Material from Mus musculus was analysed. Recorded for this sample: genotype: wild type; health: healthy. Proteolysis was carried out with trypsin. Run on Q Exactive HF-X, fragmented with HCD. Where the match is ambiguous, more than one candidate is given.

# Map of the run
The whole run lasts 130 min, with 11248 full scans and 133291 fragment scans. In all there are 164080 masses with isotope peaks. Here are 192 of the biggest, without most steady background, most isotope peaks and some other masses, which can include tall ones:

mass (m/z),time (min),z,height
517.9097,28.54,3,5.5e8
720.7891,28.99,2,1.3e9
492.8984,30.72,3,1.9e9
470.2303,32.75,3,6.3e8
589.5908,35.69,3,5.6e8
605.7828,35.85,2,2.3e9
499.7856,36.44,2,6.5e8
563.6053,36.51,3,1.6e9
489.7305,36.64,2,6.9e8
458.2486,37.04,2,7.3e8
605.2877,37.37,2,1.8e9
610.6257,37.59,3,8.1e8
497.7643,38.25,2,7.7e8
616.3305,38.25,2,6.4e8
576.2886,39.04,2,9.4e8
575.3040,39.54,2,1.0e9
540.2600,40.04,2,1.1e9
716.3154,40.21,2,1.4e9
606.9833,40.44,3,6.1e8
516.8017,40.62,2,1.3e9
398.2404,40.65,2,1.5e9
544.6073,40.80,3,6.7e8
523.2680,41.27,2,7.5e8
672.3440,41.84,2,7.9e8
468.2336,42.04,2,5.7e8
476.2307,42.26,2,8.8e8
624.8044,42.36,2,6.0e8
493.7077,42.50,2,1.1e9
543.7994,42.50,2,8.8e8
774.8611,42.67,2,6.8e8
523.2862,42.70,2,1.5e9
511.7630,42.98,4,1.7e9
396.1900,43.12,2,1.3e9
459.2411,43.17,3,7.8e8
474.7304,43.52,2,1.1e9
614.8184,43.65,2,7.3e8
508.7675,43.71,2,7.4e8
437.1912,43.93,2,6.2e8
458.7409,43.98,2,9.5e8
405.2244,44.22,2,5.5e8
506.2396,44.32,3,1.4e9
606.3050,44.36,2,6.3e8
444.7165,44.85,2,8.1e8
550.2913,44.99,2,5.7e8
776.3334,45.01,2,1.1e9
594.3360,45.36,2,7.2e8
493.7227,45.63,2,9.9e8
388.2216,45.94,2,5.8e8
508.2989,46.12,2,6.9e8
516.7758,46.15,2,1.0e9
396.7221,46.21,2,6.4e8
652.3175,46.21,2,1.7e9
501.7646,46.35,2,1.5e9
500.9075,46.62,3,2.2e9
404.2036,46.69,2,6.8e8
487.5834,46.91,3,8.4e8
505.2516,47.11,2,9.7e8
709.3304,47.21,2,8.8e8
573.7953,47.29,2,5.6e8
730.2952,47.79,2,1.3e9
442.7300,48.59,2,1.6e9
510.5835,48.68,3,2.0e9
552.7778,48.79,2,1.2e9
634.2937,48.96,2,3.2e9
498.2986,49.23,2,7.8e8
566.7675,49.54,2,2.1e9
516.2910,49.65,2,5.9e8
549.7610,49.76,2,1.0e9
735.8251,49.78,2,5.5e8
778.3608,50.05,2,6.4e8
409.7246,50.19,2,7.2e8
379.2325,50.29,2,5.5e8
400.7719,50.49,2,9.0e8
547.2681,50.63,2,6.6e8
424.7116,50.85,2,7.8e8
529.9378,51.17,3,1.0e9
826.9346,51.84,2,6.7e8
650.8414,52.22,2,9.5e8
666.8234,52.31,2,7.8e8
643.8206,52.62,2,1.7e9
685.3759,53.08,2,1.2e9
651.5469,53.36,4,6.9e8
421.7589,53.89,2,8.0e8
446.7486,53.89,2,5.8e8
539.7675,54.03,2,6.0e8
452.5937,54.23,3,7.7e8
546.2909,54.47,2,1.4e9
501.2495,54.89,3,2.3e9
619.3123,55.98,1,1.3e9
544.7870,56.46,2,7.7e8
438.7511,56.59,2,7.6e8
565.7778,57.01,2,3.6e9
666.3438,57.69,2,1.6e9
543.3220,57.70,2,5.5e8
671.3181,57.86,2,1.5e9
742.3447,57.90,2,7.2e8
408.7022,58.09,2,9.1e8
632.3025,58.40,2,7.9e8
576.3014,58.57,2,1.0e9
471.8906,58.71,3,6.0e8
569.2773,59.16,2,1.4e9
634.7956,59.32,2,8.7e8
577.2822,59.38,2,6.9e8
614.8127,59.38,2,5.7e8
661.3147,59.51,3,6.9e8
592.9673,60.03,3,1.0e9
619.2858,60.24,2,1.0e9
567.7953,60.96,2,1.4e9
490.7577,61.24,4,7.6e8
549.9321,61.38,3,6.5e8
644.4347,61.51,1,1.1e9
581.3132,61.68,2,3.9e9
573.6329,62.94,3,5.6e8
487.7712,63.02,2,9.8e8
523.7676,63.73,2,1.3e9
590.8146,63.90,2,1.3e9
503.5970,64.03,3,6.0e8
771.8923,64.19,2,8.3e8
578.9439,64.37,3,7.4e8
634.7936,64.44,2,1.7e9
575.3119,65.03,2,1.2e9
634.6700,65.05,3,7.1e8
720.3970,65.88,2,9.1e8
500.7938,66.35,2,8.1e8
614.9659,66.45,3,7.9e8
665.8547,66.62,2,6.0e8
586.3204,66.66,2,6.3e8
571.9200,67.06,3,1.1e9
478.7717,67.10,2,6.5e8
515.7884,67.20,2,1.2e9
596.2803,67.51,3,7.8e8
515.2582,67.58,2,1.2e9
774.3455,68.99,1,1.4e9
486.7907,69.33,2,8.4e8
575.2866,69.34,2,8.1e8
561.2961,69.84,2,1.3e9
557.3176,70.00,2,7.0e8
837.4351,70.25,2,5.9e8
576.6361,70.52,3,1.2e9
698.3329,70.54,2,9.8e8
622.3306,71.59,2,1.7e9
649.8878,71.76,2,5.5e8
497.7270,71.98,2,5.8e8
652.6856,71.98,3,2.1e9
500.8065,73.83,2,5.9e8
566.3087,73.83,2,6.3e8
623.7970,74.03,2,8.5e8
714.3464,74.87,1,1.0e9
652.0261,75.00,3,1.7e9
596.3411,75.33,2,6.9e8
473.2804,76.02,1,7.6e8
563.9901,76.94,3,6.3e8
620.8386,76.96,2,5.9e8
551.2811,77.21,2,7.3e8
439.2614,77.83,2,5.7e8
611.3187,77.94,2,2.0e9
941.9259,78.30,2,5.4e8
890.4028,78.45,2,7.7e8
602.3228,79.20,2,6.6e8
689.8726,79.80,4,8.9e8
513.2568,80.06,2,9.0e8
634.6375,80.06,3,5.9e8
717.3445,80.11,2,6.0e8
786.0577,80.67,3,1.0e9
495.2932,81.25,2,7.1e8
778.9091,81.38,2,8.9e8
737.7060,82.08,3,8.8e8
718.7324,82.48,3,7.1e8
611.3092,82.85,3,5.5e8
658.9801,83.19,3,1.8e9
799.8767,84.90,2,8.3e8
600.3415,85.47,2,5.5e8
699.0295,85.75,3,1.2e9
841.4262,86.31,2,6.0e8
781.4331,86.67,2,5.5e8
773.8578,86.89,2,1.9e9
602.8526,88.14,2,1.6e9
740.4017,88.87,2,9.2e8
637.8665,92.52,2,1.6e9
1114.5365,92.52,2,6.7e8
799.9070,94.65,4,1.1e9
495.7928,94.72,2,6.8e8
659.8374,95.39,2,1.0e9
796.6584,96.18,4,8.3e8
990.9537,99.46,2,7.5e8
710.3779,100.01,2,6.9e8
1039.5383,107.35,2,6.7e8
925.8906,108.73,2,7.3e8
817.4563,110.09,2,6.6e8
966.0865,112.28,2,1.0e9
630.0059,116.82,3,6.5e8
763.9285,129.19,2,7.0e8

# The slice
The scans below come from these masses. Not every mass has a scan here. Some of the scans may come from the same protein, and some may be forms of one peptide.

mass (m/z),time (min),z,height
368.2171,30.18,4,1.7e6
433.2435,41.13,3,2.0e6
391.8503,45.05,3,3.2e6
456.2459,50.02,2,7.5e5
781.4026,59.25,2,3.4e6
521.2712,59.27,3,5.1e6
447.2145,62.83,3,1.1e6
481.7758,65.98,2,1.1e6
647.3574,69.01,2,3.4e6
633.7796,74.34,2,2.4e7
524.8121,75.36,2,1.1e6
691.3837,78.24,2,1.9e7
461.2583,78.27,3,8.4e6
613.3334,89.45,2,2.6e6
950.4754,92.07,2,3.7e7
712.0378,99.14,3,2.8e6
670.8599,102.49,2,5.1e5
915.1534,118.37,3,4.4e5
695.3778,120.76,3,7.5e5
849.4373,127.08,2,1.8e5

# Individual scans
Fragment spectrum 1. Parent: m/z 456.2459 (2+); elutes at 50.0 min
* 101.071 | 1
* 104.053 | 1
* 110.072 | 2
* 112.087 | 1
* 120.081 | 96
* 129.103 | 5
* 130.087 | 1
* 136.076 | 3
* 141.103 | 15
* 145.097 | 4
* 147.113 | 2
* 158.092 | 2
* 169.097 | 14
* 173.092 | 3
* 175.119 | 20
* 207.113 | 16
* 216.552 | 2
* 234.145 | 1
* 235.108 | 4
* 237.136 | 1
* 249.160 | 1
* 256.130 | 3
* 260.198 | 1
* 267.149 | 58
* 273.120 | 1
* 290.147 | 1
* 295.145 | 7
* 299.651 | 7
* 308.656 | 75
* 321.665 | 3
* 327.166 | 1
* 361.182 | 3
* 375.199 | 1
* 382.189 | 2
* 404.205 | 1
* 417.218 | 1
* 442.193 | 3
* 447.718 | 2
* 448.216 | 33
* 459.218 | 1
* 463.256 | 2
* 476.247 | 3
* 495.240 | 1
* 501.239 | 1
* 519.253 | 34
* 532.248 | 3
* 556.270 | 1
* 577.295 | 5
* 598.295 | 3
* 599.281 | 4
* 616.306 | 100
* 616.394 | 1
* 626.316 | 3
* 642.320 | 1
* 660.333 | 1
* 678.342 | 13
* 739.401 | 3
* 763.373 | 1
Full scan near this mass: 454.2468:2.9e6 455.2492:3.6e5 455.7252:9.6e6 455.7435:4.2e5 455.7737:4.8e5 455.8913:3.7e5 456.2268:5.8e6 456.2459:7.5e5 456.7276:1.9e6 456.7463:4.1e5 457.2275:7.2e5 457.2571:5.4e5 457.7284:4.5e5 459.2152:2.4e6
Best candidate: TALYSAASK
Reliability: likely, 65%
Competing matches: anything else, long shot, 35%
Source protein: ATP synthase peripheral stalk subunit OSCP, mitochondrial (Atp5po, Q9DB20), if the peptide is right
Marked peaks: 678.342 = b(7) | 129.103 = y(1)-H2O | 145.097 = a(2) | 173.092 = b(2) | 626.316 = y(6) | 136.076 = immonium Y | 739.401 = y(7) | 147.113 = y(1) | 463.256 = y(5) | 130.087 = y(1)-NH3 | 234.145 = y(2) | 660.333 = b(7)-H2O

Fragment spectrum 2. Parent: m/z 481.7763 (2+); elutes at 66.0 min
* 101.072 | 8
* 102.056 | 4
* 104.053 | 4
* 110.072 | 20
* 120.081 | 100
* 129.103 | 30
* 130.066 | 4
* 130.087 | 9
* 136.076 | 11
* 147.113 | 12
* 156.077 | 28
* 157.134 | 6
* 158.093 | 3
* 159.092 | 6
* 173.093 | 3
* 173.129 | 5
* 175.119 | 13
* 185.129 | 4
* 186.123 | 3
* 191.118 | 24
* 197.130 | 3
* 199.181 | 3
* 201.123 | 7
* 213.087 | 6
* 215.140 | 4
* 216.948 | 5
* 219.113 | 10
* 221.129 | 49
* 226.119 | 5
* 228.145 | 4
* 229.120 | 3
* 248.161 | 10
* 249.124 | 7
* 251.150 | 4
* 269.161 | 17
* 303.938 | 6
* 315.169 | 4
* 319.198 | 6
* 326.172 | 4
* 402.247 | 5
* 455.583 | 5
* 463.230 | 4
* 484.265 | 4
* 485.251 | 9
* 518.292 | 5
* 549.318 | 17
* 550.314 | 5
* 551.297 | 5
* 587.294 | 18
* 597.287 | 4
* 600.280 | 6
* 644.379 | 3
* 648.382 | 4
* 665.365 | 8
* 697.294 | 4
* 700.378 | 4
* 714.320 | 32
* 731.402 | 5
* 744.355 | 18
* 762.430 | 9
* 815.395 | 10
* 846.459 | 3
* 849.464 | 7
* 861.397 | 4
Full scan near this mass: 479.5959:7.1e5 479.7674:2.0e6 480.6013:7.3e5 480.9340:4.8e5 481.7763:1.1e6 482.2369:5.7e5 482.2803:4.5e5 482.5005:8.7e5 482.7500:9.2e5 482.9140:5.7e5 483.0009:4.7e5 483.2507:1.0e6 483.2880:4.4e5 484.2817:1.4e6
Best candidate: LSNVFAGVR
Reliability: near certain, 99%
Source protein: Hormone-sensitive lipase (Lipe, P54310)
Marked peaks: 120.081 = immonium F | 549.318 = y(5) | 175.119 = y(1) | 762.430 = y(7) | 849.464 = y(8) | 201.123 = b(2) | 173.129 = a(2) | 402.247 = y(4) | 648.382 = y(6) | 315.169 = b(3) | 158.093 = y(1)-NH3
Looks chimeric with: FAFDYATK (2+, m/z 481.74): 147.113 = y(1) | 219.113 = b(2) | 248.161 = y(2) | 319.198 = y(3) | 597.287 = y(5) | 744.355 = y(6) | 815.395 = y(7)

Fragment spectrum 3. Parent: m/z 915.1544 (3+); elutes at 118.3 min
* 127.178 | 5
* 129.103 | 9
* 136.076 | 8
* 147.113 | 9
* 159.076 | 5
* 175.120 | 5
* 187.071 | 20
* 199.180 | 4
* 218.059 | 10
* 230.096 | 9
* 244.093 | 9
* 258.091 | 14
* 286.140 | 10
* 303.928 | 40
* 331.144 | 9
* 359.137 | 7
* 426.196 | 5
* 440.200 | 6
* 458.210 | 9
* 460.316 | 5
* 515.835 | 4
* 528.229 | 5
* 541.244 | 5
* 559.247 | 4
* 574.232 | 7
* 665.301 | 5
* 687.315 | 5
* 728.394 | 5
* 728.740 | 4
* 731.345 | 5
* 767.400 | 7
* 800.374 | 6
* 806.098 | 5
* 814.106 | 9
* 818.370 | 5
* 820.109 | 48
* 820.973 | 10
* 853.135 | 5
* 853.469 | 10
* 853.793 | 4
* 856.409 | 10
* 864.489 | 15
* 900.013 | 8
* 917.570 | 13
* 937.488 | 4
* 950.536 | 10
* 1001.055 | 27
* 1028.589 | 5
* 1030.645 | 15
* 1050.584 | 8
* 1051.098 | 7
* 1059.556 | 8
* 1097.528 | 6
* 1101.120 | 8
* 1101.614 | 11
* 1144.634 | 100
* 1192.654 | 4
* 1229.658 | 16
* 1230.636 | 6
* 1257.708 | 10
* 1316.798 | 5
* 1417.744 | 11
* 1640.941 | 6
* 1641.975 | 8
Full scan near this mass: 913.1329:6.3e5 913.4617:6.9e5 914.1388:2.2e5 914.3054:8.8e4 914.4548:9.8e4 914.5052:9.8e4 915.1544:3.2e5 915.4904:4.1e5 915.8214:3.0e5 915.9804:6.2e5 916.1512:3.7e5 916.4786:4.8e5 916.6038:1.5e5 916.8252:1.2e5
Best candidate: GEVPC(+57.02)TVTTASPLDDAVLSELKTVLK
Reliability: near certain, 99%
Source protein: ATP synthase peripheral stalk subunit OSCP, mitochondrial (Atp5po, Q9DB20)
Marked peaks: 820.109 = y(23)(3+) | 1001.055 = y(19)(2+) | 187.071 = b(2) | 1229.658 = y(23)(2+) | 1030.645 = y(9) | 864.489 = y(16)(2+) | 917.570 = y(8) | 1101.614 = y(21)(2+)+i | 853.469 = y(24)(3+)+i | 286.140 = b(3) | 820.973 = y(15)(2+) | 950.536 = y(18)(2+) | 129.103 = y(1)-H2O | 147.113 = y(1) | 458.210 = internal VPC(+57.02)T | 900.013 = y(17)(2+) | 1050.584 = y(20)(2+) | 1101.120 = y(21)(2+) | 359.137 = internal PC(+57.02)T | 1640.941 = y(15) | 159.076 = a(2) | 853.135 = y(24)(3+) | 460.316 = y(4) | 515.835 = y(9)(2+)

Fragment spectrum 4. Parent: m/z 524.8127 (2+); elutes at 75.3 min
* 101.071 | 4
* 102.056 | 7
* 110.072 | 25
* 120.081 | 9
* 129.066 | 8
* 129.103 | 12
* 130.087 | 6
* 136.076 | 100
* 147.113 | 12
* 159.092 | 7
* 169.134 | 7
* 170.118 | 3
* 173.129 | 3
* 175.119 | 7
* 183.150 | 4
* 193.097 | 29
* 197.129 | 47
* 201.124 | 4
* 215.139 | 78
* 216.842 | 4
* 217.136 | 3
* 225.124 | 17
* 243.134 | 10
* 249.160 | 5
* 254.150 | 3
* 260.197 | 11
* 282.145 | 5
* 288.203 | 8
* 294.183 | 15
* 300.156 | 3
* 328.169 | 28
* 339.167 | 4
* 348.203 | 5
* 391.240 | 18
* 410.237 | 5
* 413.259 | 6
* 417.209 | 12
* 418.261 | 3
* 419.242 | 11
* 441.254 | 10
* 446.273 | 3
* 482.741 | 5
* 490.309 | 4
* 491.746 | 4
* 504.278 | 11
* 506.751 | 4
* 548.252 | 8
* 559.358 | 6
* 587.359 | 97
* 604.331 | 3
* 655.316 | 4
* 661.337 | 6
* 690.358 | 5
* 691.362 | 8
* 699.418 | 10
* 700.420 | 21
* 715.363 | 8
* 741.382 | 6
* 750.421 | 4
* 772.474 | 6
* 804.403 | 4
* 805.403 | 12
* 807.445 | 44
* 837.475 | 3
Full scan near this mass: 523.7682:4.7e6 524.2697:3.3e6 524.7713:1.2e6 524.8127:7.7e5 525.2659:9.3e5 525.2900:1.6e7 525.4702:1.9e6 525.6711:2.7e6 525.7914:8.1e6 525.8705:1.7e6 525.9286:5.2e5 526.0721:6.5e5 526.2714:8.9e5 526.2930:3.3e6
Best candidate: IYNVIGTIR
Reliability: near certain, 98%
Source protein: N-acetylated-alpha-linked acidic dipeptidase 2 (Naalad2, Q9CZR2)
Marked peaks: 136.076 = immonium Y | 288.203 = y(2) | 175.119 = y(1) | 772.474 = y(7) | 559.358 = y(5) | 249.160 = a(2) | 446.273 = y(4)
Looks chimeric with: EIGYPVMIK (2+, m/z 525.29): 147.113 = y(1) | 243.134 = b(2) | 260.197 = y(2) | 300.156 = b(3) | 391.240 = y(3) | 490.309 = y(4) | 587.359 = y(5) | 750.421 = y(6) | 807.445 = y(7)

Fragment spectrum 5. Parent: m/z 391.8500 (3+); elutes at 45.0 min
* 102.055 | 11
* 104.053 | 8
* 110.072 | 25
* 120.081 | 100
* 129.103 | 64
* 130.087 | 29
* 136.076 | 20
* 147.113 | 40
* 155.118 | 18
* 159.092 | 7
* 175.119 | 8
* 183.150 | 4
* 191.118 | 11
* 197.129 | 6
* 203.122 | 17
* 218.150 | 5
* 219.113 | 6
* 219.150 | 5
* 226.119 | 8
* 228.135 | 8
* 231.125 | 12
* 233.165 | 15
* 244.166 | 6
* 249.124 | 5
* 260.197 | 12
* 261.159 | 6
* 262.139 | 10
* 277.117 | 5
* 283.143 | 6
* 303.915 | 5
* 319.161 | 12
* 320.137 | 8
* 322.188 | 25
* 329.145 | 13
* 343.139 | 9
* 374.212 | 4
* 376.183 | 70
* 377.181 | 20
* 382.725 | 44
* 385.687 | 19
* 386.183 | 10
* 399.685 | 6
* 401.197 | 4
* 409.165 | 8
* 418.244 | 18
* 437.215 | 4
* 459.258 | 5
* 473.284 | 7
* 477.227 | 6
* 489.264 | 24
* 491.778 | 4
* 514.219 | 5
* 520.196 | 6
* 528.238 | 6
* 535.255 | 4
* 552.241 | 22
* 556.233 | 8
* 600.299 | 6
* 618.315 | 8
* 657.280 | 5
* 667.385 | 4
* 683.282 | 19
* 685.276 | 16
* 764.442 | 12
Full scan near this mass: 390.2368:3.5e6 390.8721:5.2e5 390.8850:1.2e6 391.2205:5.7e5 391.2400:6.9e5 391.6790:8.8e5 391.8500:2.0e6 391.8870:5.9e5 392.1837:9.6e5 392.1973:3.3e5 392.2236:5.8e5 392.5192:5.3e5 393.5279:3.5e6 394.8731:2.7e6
Best candidate: (-17.03)-QRC(+57.02)QEGGDIK
Reliability: very likely, 90%
Source protein: Junctophilin-1 (Jph1, Q9ET80)
Marked peaks: 129.103 = y(1)-H2O | 147.113 = y(1) | 130.087 = y(1)-NH3 | 489.264 = y(5) | 685.276 = b(5) | 260.197 = y(2) | 102.055 = immonium E | 343.139 = b(5)(2+) | 556.233 = b(4) | 618.315 = y(6) | 600.299 = y(6)-H2O | 528.238 = a(4) | 657.280 = a(5) | 514.219 = b(9)(2+)

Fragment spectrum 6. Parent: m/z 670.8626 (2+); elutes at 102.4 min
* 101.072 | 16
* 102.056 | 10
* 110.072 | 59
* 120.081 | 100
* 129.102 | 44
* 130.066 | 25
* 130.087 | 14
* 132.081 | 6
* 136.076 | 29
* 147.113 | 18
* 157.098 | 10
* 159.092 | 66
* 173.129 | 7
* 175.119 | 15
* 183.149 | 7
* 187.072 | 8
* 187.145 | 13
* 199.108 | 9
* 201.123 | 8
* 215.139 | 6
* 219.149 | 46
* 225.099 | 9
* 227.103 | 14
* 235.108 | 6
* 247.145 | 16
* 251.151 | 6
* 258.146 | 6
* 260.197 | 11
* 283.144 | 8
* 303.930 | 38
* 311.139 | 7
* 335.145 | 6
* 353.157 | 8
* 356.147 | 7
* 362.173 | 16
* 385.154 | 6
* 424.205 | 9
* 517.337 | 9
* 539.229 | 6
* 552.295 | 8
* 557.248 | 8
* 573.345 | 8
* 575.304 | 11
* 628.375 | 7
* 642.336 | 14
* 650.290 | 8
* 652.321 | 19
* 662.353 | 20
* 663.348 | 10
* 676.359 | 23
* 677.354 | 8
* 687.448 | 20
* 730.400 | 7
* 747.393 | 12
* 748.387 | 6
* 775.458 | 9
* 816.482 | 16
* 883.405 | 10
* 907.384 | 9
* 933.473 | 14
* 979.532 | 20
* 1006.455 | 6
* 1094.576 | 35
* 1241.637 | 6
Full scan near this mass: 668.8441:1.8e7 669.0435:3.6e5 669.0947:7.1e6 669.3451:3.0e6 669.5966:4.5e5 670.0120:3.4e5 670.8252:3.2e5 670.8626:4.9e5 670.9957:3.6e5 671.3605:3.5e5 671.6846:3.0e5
Best candidate: VFDYEGLGSLLK
Reliability: near certain, 99%
Source protein: Dedicator of cytokinesis protein 5 (Dock5, B2RY04)
Marked peaks: 120.081 = immonium F | 219.149 = a(2) | 129.102 = y(1)-H2O | 1094.576 = y(10) | 136.076 = immonium Y | 687.448 = y(7) | 662.353 = prec-NH3(2+) | 147.113 = y(1) | 247.145 = b(2) | 816.482 = y(8) | 362.173 = b(3) | 130.087 = y(1)-NH3 | 260.197 = y(2) | 102.056 = immonium E | 517.337 = y(5) | 1241.637 = y(11) | 258.146 = internal LGS

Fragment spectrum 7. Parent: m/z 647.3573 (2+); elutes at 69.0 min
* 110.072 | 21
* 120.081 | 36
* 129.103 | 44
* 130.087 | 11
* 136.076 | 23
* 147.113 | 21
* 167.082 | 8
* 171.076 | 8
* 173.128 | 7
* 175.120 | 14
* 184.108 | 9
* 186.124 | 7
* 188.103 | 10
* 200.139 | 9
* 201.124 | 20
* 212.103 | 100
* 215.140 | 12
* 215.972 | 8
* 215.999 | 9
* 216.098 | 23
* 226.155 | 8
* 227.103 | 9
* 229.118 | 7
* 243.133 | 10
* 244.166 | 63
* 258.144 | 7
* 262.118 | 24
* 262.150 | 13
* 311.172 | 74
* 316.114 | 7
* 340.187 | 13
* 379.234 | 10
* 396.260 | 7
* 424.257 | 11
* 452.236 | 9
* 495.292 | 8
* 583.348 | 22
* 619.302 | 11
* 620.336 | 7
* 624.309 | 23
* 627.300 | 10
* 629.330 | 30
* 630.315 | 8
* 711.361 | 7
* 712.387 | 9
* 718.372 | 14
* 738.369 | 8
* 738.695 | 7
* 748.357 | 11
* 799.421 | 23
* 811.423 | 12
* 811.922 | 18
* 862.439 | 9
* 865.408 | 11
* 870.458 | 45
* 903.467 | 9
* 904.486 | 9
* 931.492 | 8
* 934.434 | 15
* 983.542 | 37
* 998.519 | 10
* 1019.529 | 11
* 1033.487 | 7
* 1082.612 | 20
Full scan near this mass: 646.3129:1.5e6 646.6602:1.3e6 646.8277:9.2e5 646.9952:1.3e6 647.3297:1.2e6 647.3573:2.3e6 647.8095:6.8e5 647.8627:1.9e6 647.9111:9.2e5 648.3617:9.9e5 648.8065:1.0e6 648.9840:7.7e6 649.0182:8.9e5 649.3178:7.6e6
Best candidate: PNVLASEPEIPK
Reliability: near certain, 99%
Source protein: Adenylate kinase 2, mitochondrial (Ak2, Q9WTP6)
Marked peaks: 212.103 = b(2) | 311.172 = b(3) | 244.166 = y(2) | 870.458 = y(8) | 129.103 = y(1)-H2O | 983.542 = y(9) | 799.421 = y(7) | 583.348 = y(5) | 147.113 = y(1) | 1082.612 = y(10) | 340.187 = internal PEI | 215.140 = internal EI-CO | 424.257 = b(4) | 130.087 = y(1)-NH3 | 243.133 = internal EI | 712.387 = y(6) | 227.103 = internal EP | 184.108 = a(2) | 226.155 = y(2)-H2O | 495.292 = b(5) | 711.361 = b(7) | 396.260 = a(4)

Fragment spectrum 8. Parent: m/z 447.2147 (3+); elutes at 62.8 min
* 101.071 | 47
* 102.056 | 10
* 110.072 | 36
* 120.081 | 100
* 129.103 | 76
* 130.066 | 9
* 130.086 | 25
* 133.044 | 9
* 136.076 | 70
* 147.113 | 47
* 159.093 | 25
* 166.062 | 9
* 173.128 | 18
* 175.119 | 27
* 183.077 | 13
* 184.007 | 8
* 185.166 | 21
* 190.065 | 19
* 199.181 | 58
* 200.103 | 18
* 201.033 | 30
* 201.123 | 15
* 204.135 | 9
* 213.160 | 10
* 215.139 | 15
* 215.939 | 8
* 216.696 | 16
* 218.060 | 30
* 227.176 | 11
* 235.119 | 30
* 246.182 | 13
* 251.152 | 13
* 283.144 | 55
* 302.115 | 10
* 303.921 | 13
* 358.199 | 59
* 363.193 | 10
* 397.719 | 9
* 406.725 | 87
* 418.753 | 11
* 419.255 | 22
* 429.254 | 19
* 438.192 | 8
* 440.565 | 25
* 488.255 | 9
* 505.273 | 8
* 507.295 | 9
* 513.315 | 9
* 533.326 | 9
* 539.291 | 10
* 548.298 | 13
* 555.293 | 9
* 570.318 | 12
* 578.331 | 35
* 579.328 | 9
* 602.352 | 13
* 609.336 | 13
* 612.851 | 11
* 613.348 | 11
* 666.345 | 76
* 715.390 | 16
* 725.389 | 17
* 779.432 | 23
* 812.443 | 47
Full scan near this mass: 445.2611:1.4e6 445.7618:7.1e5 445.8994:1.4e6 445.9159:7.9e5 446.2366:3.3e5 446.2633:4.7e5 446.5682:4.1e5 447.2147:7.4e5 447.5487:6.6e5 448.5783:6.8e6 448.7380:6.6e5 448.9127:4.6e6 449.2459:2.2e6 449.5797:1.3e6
Best candidate: GC(+57.02)FYPHAFNVK
Reliability: near certain, 99%
Source protein: Polyribonucleotide 5'-hydroxyl-kinase Clp1 (Clp1, Q99LI9)
Marked peaks: 120.081 = immonium F | 406.725 = y(7)(2+) | 129.103 = y(1)-H2O | 136.076 = immonium Y | 358.199 = y(6)(2+) | 812.443 = y(7) | 147.113 = y(1) | 110.072 = immonium H | 578.331 = y(5) | 218.060 = b(2) | 130.086 = y(1)-NH3 | 190.065 = a(2) | 715.390 = y(6) | 246.182 = y(2) | 507.295 = y(4) | 488.255 = y(8)(2+) | 133.044 = immonium C(cam)

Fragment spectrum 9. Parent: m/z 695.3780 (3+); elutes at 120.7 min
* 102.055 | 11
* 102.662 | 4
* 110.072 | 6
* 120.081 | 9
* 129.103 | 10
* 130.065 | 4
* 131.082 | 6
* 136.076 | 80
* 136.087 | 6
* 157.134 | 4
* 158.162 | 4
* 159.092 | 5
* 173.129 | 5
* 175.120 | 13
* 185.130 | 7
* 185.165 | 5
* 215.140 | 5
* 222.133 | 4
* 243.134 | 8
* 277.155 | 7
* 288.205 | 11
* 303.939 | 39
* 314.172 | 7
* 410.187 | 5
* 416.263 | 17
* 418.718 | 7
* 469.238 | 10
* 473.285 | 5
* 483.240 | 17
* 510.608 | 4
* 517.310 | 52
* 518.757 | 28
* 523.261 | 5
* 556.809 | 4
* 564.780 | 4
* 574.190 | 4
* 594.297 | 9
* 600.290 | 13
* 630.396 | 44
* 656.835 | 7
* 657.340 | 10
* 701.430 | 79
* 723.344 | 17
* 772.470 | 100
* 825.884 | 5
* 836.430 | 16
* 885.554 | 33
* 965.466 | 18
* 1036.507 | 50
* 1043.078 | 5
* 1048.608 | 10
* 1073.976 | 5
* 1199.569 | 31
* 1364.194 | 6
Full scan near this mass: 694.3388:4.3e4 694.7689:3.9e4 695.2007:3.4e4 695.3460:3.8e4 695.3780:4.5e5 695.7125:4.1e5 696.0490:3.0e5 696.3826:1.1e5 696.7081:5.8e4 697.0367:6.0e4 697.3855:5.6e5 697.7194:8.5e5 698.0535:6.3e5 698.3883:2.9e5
Best candidate: ASHNLAELEAYLAALTQLR
Reliability: near certain, 99%
Source protein: Hormone-sensitive lipase (Lipe, P54310)
Marked peaks: 772.470 = y(7) | 136.076 = immonium Y | 701.430 = y(6) | 517.310 = y(4) | 1036.507 = b(10) | 630.396 = y(5) | 885.554 = y(8) | 1199.569 = b(11) | 518.757 = b(10)(2+) | 965.466 = b(9) | 483.240 = b(9)(2+) | 723.344 = b(7) | 416.263 = y(3) | 836.430 = b(8) | 600.290 = b(11)(2+) | 175.120 = y(1) | 288.205 = y(2) | 102.055 = immonium E | 1048.608 = y(9) | 657.340 = b(12)(2+)+i | 594.297 = b(6) | 243.134 = internal EL | 418.718 = b(8)(2+) | 185.130 = internal LA | 656.835 = b(12)(2+) | 314.172 = internal LAE | 277.155 = internal YL | 131.082 = a(2) | 110.072 = immonium H | 523.261 = b(5) | 215.140 = internal LT | 157.134 = internal LA-CO

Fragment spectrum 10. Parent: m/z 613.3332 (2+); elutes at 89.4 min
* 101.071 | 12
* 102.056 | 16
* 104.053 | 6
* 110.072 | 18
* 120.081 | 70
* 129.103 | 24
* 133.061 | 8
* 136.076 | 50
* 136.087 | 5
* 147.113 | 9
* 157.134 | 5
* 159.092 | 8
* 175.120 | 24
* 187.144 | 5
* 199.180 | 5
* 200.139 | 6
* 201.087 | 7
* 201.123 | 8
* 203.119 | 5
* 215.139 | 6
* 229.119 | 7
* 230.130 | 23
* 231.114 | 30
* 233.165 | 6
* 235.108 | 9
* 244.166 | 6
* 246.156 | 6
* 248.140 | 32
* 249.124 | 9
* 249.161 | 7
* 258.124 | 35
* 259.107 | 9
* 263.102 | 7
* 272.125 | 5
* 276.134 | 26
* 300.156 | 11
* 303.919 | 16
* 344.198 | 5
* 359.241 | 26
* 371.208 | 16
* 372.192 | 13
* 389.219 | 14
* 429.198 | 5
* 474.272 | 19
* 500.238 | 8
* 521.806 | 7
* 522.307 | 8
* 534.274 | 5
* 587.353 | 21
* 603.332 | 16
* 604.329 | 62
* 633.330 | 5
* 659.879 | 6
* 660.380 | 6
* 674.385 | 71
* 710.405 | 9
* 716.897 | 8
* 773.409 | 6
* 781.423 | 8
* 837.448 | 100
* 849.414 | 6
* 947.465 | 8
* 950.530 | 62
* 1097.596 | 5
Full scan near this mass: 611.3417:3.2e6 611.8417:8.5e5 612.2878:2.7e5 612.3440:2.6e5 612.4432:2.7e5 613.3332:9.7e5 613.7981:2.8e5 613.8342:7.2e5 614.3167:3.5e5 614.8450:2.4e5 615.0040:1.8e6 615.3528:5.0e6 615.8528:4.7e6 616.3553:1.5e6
Best candidate: QFIYSLDLAR
Reliability: near certain, 99%
Source protein: GDP-L-fucose synthase (Gfus, P23591)
Marked peaks: 837.448 = y(7) | 674.385 = y(6) | 120.081 = immonium F | 604.329 = prec-H2O(2+) | 950.530 = y(8) | 136.076 = immonium Y | 258.124 = b(2)-H2O | 248.140 = a(2) | 276.134 = b(2) | 359.241 = y(3) | 175.120 = y(1) | 587.353 = y(5) | 474.272 = y(4) | 371.208 = b(3)-H2O | 389.219 = b(3) | 372.192 = b(3)-NH3 | 101.071 = a(1) | 300.156 = internal DLA | 259.107 = b(2)-NH3 | 201.123 = internal SL | 229.119 = internal LD | 849.414 = b(7)-H2O | 246.156 = y(2) | 534.274 = b(4)-H2O | 1097.596 = y(9)

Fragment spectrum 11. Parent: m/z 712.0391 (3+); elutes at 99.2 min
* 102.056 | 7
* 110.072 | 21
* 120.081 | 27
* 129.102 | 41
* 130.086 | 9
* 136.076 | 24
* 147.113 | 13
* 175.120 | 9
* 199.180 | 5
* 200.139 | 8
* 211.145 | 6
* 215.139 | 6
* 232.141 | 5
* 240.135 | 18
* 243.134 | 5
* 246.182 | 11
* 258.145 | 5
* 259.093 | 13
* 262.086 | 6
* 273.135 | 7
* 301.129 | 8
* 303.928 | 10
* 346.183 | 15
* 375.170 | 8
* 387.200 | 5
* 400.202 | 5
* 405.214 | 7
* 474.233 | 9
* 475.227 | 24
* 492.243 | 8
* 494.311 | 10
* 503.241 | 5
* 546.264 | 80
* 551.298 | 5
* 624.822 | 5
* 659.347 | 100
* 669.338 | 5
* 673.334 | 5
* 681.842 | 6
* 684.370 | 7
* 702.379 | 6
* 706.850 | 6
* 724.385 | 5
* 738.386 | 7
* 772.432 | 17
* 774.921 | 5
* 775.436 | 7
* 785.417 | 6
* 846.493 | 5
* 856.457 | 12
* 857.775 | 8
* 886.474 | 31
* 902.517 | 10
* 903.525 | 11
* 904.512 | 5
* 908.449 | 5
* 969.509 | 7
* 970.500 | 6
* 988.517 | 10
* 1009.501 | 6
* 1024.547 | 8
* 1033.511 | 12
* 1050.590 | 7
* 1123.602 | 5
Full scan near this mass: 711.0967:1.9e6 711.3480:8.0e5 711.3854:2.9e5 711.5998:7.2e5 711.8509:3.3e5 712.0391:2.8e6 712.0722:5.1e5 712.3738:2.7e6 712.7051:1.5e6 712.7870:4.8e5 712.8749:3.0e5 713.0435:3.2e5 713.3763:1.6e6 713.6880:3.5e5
Best candidate: EKFSPLTANLM(+15.99)NLLAENGR
Reliability: near certain, 99%
Source protein: ATP synthase peripheral stalk subunit OSCP, mitochondrial (Atp5po, Q9DB20)
Marked peaks: 659.347 = y(6) | 546.264 = y(5) | 886.474 = y(8) | 120.081 = immonium F | 475.227 = y(4) | 240.135 = b(2)-H2O | 772.432 = y(7) | 346.183 = y(3) | 1033.511 = y(9) | 856.457 = b(8)-H2O | 988.517 = b(9) | 474.233 = b(4)-H2O | 175.120 = y(1) | 375.170 = internal NLM(+15.99) | 492.243 = b(4) | 102.056 = a(1) | 684.370 = b(6)-H2O | 969.509 = y(9)-CH4SO | 738.386 = b(13)(2+) | 405.214 = b(3) | 215.139 = internal LT | 970.500 = b(9)-H2O | 211.145 = internal PL | 785.417 = b(7)-H2O | 681.842 = b(12)(2+) | 262.086 = internal M(+15.99)N | 702.379 = b(6) | 232.141 = y(2) | 624.822 = b(11)(2+) | 551.298 = b(10)(2+) | 387.200 = b(3)-H2O | 673.334 = b(12)-NH3(2+) | 258.145 = b(2)

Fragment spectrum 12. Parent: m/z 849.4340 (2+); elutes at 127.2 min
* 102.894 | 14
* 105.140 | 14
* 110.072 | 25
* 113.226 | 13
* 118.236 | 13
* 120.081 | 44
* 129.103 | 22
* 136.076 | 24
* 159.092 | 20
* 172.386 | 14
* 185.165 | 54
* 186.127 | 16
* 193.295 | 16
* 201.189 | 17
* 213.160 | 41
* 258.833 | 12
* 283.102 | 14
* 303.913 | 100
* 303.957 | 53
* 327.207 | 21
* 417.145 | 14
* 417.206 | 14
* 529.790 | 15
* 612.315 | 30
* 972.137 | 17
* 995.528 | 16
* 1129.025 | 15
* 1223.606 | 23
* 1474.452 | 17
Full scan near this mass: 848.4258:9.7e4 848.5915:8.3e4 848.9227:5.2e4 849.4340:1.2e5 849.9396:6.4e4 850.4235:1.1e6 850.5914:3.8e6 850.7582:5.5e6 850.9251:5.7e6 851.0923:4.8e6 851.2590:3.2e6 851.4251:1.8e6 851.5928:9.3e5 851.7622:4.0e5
Best candidate: LVFDPMELSVLFC(+57.02)K
Reliability: toss-up, 60%
Competing matches: anything else, toss-up, 40%
Source protein: Dedicator of cytokinesis protein 5 (Dock5, B2RY04), if the peptide is right
Marked peaks: 185.165 = a(2) | 120.081 = immonium F | 213.160 = b(2) | 612.315 = y(10)(2+) | 1223.606 = y(10) | 129.103 = y(1)-H2O | 995.528 = y(8)

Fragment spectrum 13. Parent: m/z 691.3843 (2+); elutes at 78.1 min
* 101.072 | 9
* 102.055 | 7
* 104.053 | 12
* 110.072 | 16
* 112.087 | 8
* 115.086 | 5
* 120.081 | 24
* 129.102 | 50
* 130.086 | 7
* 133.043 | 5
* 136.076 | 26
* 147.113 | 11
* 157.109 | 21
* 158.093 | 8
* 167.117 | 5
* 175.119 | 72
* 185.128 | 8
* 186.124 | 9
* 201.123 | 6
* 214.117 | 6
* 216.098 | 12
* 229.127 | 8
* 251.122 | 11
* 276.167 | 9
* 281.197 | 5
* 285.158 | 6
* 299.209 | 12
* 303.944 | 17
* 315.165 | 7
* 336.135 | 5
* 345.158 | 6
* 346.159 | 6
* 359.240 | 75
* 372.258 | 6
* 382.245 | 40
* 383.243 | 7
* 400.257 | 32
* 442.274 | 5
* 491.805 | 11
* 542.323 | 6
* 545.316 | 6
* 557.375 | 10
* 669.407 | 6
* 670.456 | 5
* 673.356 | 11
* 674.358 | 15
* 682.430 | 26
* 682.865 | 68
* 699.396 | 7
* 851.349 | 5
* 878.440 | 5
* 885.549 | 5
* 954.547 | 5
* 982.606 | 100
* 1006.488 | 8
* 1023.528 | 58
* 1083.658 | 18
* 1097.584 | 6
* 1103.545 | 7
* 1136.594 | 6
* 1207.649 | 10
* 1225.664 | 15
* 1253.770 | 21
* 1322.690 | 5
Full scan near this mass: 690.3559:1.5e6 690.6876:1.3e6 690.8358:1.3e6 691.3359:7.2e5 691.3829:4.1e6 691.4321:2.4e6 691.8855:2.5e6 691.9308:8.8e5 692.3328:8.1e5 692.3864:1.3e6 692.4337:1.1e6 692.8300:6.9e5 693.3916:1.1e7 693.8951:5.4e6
Relative to scan 10, this peptide measures about 156.10 Da heavier. The peaks in common include scan 10's y(1), y(3) and y(9). Shifted by that mass: that scan's b(3) to 545.316 (b(4) here).
Best candidate: RQFIYSLDLAR
Reliability: near certain, 99%
Source protein: GDP-L-fucose synthase (Gfus, P23591)
Marked peaks: 359.240 = y(3) | 175.119 = y(1) | 682.865 = prec-NH3(2+) | 1023.528 = b(8) | 136.076 = immonium Y | 120.081 = immonium F | 157.109 = y(1)-H2O | 1225.664 = y(10) | 1207.649 = b(10) | 101.072 = immonium Q | 1006.488 = b(8)-NH3 | 112.087 = immonium R-NH3 | 158.093 = y(1)-NH3 | 229.127 = y(2)-NH3 | 545.316 = b(4) | 1097.584 = y(9) | 1136.594 = b(9)

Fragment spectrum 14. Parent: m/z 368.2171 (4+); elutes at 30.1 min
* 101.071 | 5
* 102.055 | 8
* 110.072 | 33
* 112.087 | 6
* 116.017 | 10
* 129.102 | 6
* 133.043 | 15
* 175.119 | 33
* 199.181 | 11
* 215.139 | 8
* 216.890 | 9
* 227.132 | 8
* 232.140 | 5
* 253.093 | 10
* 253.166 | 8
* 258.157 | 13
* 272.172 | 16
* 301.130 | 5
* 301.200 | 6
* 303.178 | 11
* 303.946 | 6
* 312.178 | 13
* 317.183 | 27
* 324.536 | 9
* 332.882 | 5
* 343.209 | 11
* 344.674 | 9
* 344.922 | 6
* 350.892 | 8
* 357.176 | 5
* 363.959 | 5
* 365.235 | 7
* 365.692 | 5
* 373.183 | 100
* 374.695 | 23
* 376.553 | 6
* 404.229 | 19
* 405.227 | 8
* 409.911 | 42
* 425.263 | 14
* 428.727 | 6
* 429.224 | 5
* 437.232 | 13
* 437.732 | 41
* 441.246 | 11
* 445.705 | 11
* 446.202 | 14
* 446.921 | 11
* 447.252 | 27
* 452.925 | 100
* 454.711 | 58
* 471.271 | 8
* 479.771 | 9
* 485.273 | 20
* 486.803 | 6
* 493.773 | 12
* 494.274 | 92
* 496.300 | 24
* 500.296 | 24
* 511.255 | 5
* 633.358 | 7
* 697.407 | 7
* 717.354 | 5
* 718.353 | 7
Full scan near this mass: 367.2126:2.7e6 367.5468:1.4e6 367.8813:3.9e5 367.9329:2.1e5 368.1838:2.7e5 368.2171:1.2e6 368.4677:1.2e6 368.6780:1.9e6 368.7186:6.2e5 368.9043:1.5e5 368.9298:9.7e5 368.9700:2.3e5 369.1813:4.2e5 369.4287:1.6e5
Best candidate: LELRPRPHQAPR
Reliability: near certain, 99%
Source protein: Hormone-sensitive lipase (Lipe, P54310)
Marked peaks: 452.925 = y(11)(3+) | 409.911 = y(10)(3+) | 110.072 = immonium H | 175.119 = y(1) | 500.296 = b(8)(2+) | 272.172 = y(2) | 343.209 = y(3) | 479.771 = y(8)(2+) | 215.139 = a(2) | 471.271 = y(4) | 102.055 = immonium E | 112.087 = immonium R-NH3 | 376.553 = b(9)(3+) | 101.071 = immonium Q | 363.959 = prec-NH3(4+)

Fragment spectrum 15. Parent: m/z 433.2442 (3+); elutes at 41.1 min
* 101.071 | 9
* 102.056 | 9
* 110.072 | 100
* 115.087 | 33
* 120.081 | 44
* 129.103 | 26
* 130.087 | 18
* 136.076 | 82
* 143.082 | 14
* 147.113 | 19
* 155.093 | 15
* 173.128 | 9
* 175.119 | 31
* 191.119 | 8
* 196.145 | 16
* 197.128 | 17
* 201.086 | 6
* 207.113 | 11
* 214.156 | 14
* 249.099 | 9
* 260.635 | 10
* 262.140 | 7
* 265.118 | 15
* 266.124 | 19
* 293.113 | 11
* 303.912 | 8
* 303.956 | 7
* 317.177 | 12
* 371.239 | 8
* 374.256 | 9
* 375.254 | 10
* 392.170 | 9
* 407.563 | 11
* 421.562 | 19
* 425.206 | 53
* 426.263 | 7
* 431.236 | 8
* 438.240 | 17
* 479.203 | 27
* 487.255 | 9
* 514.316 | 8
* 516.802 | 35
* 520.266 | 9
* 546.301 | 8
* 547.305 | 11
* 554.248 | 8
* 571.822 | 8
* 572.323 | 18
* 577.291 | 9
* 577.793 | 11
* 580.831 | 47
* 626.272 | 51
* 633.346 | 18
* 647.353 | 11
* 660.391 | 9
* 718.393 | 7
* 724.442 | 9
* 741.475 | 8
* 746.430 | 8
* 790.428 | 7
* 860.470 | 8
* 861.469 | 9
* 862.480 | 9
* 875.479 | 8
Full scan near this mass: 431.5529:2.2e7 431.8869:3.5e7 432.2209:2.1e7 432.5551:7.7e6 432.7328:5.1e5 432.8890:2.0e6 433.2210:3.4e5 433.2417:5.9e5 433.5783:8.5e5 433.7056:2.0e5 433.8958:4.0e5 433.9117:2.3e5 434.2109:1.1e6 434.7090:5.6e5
Best candidate: HQYQPLSLRR
Reliability: very likely, 90%
Source protein: Large ribosomal subunit protein uL15m (Mrpl15, Q9CPR5)
Marked peaks: 110.072 = immonium H | 136.076 = immonium Y | 580.831 = y(9)(2+) | 516.802 = y(8)(2+) | 175.119 = y(1) | 266.124 = b(2) | 572.323 = y(9)-NH3(2+) | 101.071 = immonium Q | 249.099 = b(2)-NH3 | 724.442 = y(6)-NH3 | 741.475 = y(6) | 571.822 = y(9)-H2O(2+) | 514.316 = y(4)-NH3 | 371.239 = y(6)(2+) | 426.263 = y(7)-H2O(2+)
Looks chimeric with: HRPELIEYDK (3+, m/z 433.90): 147.113 = y(1) | 262.140 = y(2) | 425.206 = y(3) | 520.266 = b(4) | 554.248 = y(4) | 633.346 = b(5) | 746.430 = b(6) | 875.479 = b(7)

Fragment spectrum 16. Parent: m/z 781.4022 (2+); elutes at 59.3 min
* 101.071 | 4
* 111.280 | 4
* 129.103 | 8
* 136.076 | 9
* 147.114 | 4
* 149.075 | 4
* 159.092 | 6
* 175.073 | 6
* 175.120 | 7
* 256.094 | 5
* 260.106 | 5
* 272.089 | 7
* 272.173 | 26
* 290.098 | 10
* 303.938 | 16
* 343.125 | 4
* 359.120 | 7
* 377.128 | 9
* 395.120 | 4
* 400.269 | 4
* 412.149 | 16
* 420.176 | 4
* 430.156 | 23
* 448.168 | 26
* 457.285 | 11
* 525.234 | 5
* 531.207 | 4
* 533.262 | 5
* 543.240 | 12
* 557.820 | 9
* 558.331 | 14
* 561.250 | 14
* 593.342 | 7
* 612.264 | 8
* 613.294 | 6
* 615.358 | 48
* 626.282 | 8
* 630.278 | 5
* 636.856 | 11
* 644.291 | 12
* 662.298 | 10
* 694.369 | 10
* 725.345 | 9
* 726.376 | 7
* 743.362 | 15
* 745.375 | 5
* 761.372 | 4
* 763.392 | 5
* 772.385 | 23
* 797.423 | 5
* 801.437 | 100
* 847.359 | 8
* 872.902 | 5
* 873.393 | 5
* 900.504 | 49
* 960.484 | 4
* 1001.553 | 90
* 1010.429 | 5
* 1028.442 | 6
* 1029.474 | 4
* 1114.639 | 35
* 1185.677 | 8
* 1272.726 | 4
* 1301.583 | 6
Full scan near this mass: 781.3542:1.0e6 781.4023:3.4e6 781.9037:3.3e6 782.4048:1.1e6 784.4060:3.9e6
Best candidate: SSDSALTVWGTGKPR
Reliability: near certain, 99%
Source protein: GDP-L-fucose synthase (Gfus, P23591)
Marked peaks: 801.437 = y(7) | 1001.553 = y(9) | 900.504 = y(8) | 615.358 = y(6) | 1114.639 = y(10) | 272.173 = y(2) | 448.168 = b(5) | 430.156 = b(5)-H2O | 743.362 = b(8)-H2O | 558.331 = y(5) | 561.250 = b(6) | 644.291 = b(7)-H2O | 543.240 = b(6)-H2O | 636.856 = y(12)(2+) | 457.285 = y(4) | 694.369 = y(13)(2+) | 662.298 = b(7) | 290.098 = b(3) | 557.820 = y(10)(2+) | 377.128 = b(4) | 1185.677 = y(11) | 272.089 = b(3)-H2O | 593.342 = y(11)(2+) | 359.120 = b(4)-H2O | 175.120 = y(1) | 159.092 = immonium W | 175.073 = b(2) | 400.269 = y(3) | 761.372 = b(8) | 1272.726 = y(12) | 420.176 = a(5)

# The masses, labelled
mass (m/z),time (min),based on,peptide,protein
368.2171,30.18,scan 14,LELRPRPHQAPR,Lipe
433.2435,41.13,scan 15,HQYQPLSLRR,Mrpl15
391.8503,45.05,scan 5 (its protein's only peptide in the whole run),(-17.03)-QRC(+57.02)QEGGDIK,Jph1 (rests on one peptide)
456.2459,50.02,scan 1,TALYSAASK (uncertain),"Atp5po, if the peptide is right"
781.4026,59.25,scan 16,SSDSALTVWGTGKPR,Gfus
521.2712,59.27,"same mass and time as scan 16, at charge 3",SSDSALTVWGTGKPR,Gfus
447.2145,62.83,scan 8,GC(+57.02)FYPHAFNVK,Clp1
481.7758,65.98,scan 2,LSNVFAGVR,Lipe
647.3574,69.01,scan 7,PNVLASEPEIPK,Ak2
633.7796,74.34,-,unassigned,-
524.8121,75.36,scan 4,IYNVIGTIR,Naalad2
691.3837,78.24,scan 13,RQFIYSLDLAR,Gfus
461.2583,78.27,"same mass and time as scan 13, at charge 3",RQFIYSLDLAR,Gfus
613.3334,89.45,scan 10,QFIYSLDLAR,Gfus
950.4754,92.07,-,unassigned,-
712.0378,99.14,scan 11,EKFSPLTANLM(+15.99)NLLAENGR,Atp5po
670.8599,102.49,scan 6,VFDYEGLGSLLK,Dock5
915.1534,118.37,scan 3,GEVPC(+57.02)TVTTASPLDDAVLSELKTVLK,Atp5po
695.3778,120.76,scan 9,ASHNLAELEAYLAALTQLR,Lipe
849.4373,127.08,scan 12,LVFDPMELSVLFC(+57.02)K (uncertain),"Dock5, if the peptide is right"

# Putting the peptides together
- Scans 2, 9 and 14: 3 peptides of Hormone-sensitive lipase (Lipe, P54310). These scans cover residues 33-41, 104-122 and 329-340 of its 759 residues.
- Scans 3 and 11: 2 peptides of ATP synthase peripheral stalk subunit OSCP, mitochondrial (Atp5po, Q9DB20). These scans cover residues 99-117 and 137-162 of its 213 residues. Scan 1 may belong here too.
- Scans 10, 13 and 16: 3 peptides of GDP-L-fucose synthase (Gfus, P23591). These scans cover residues 200-225 of its 321 residues.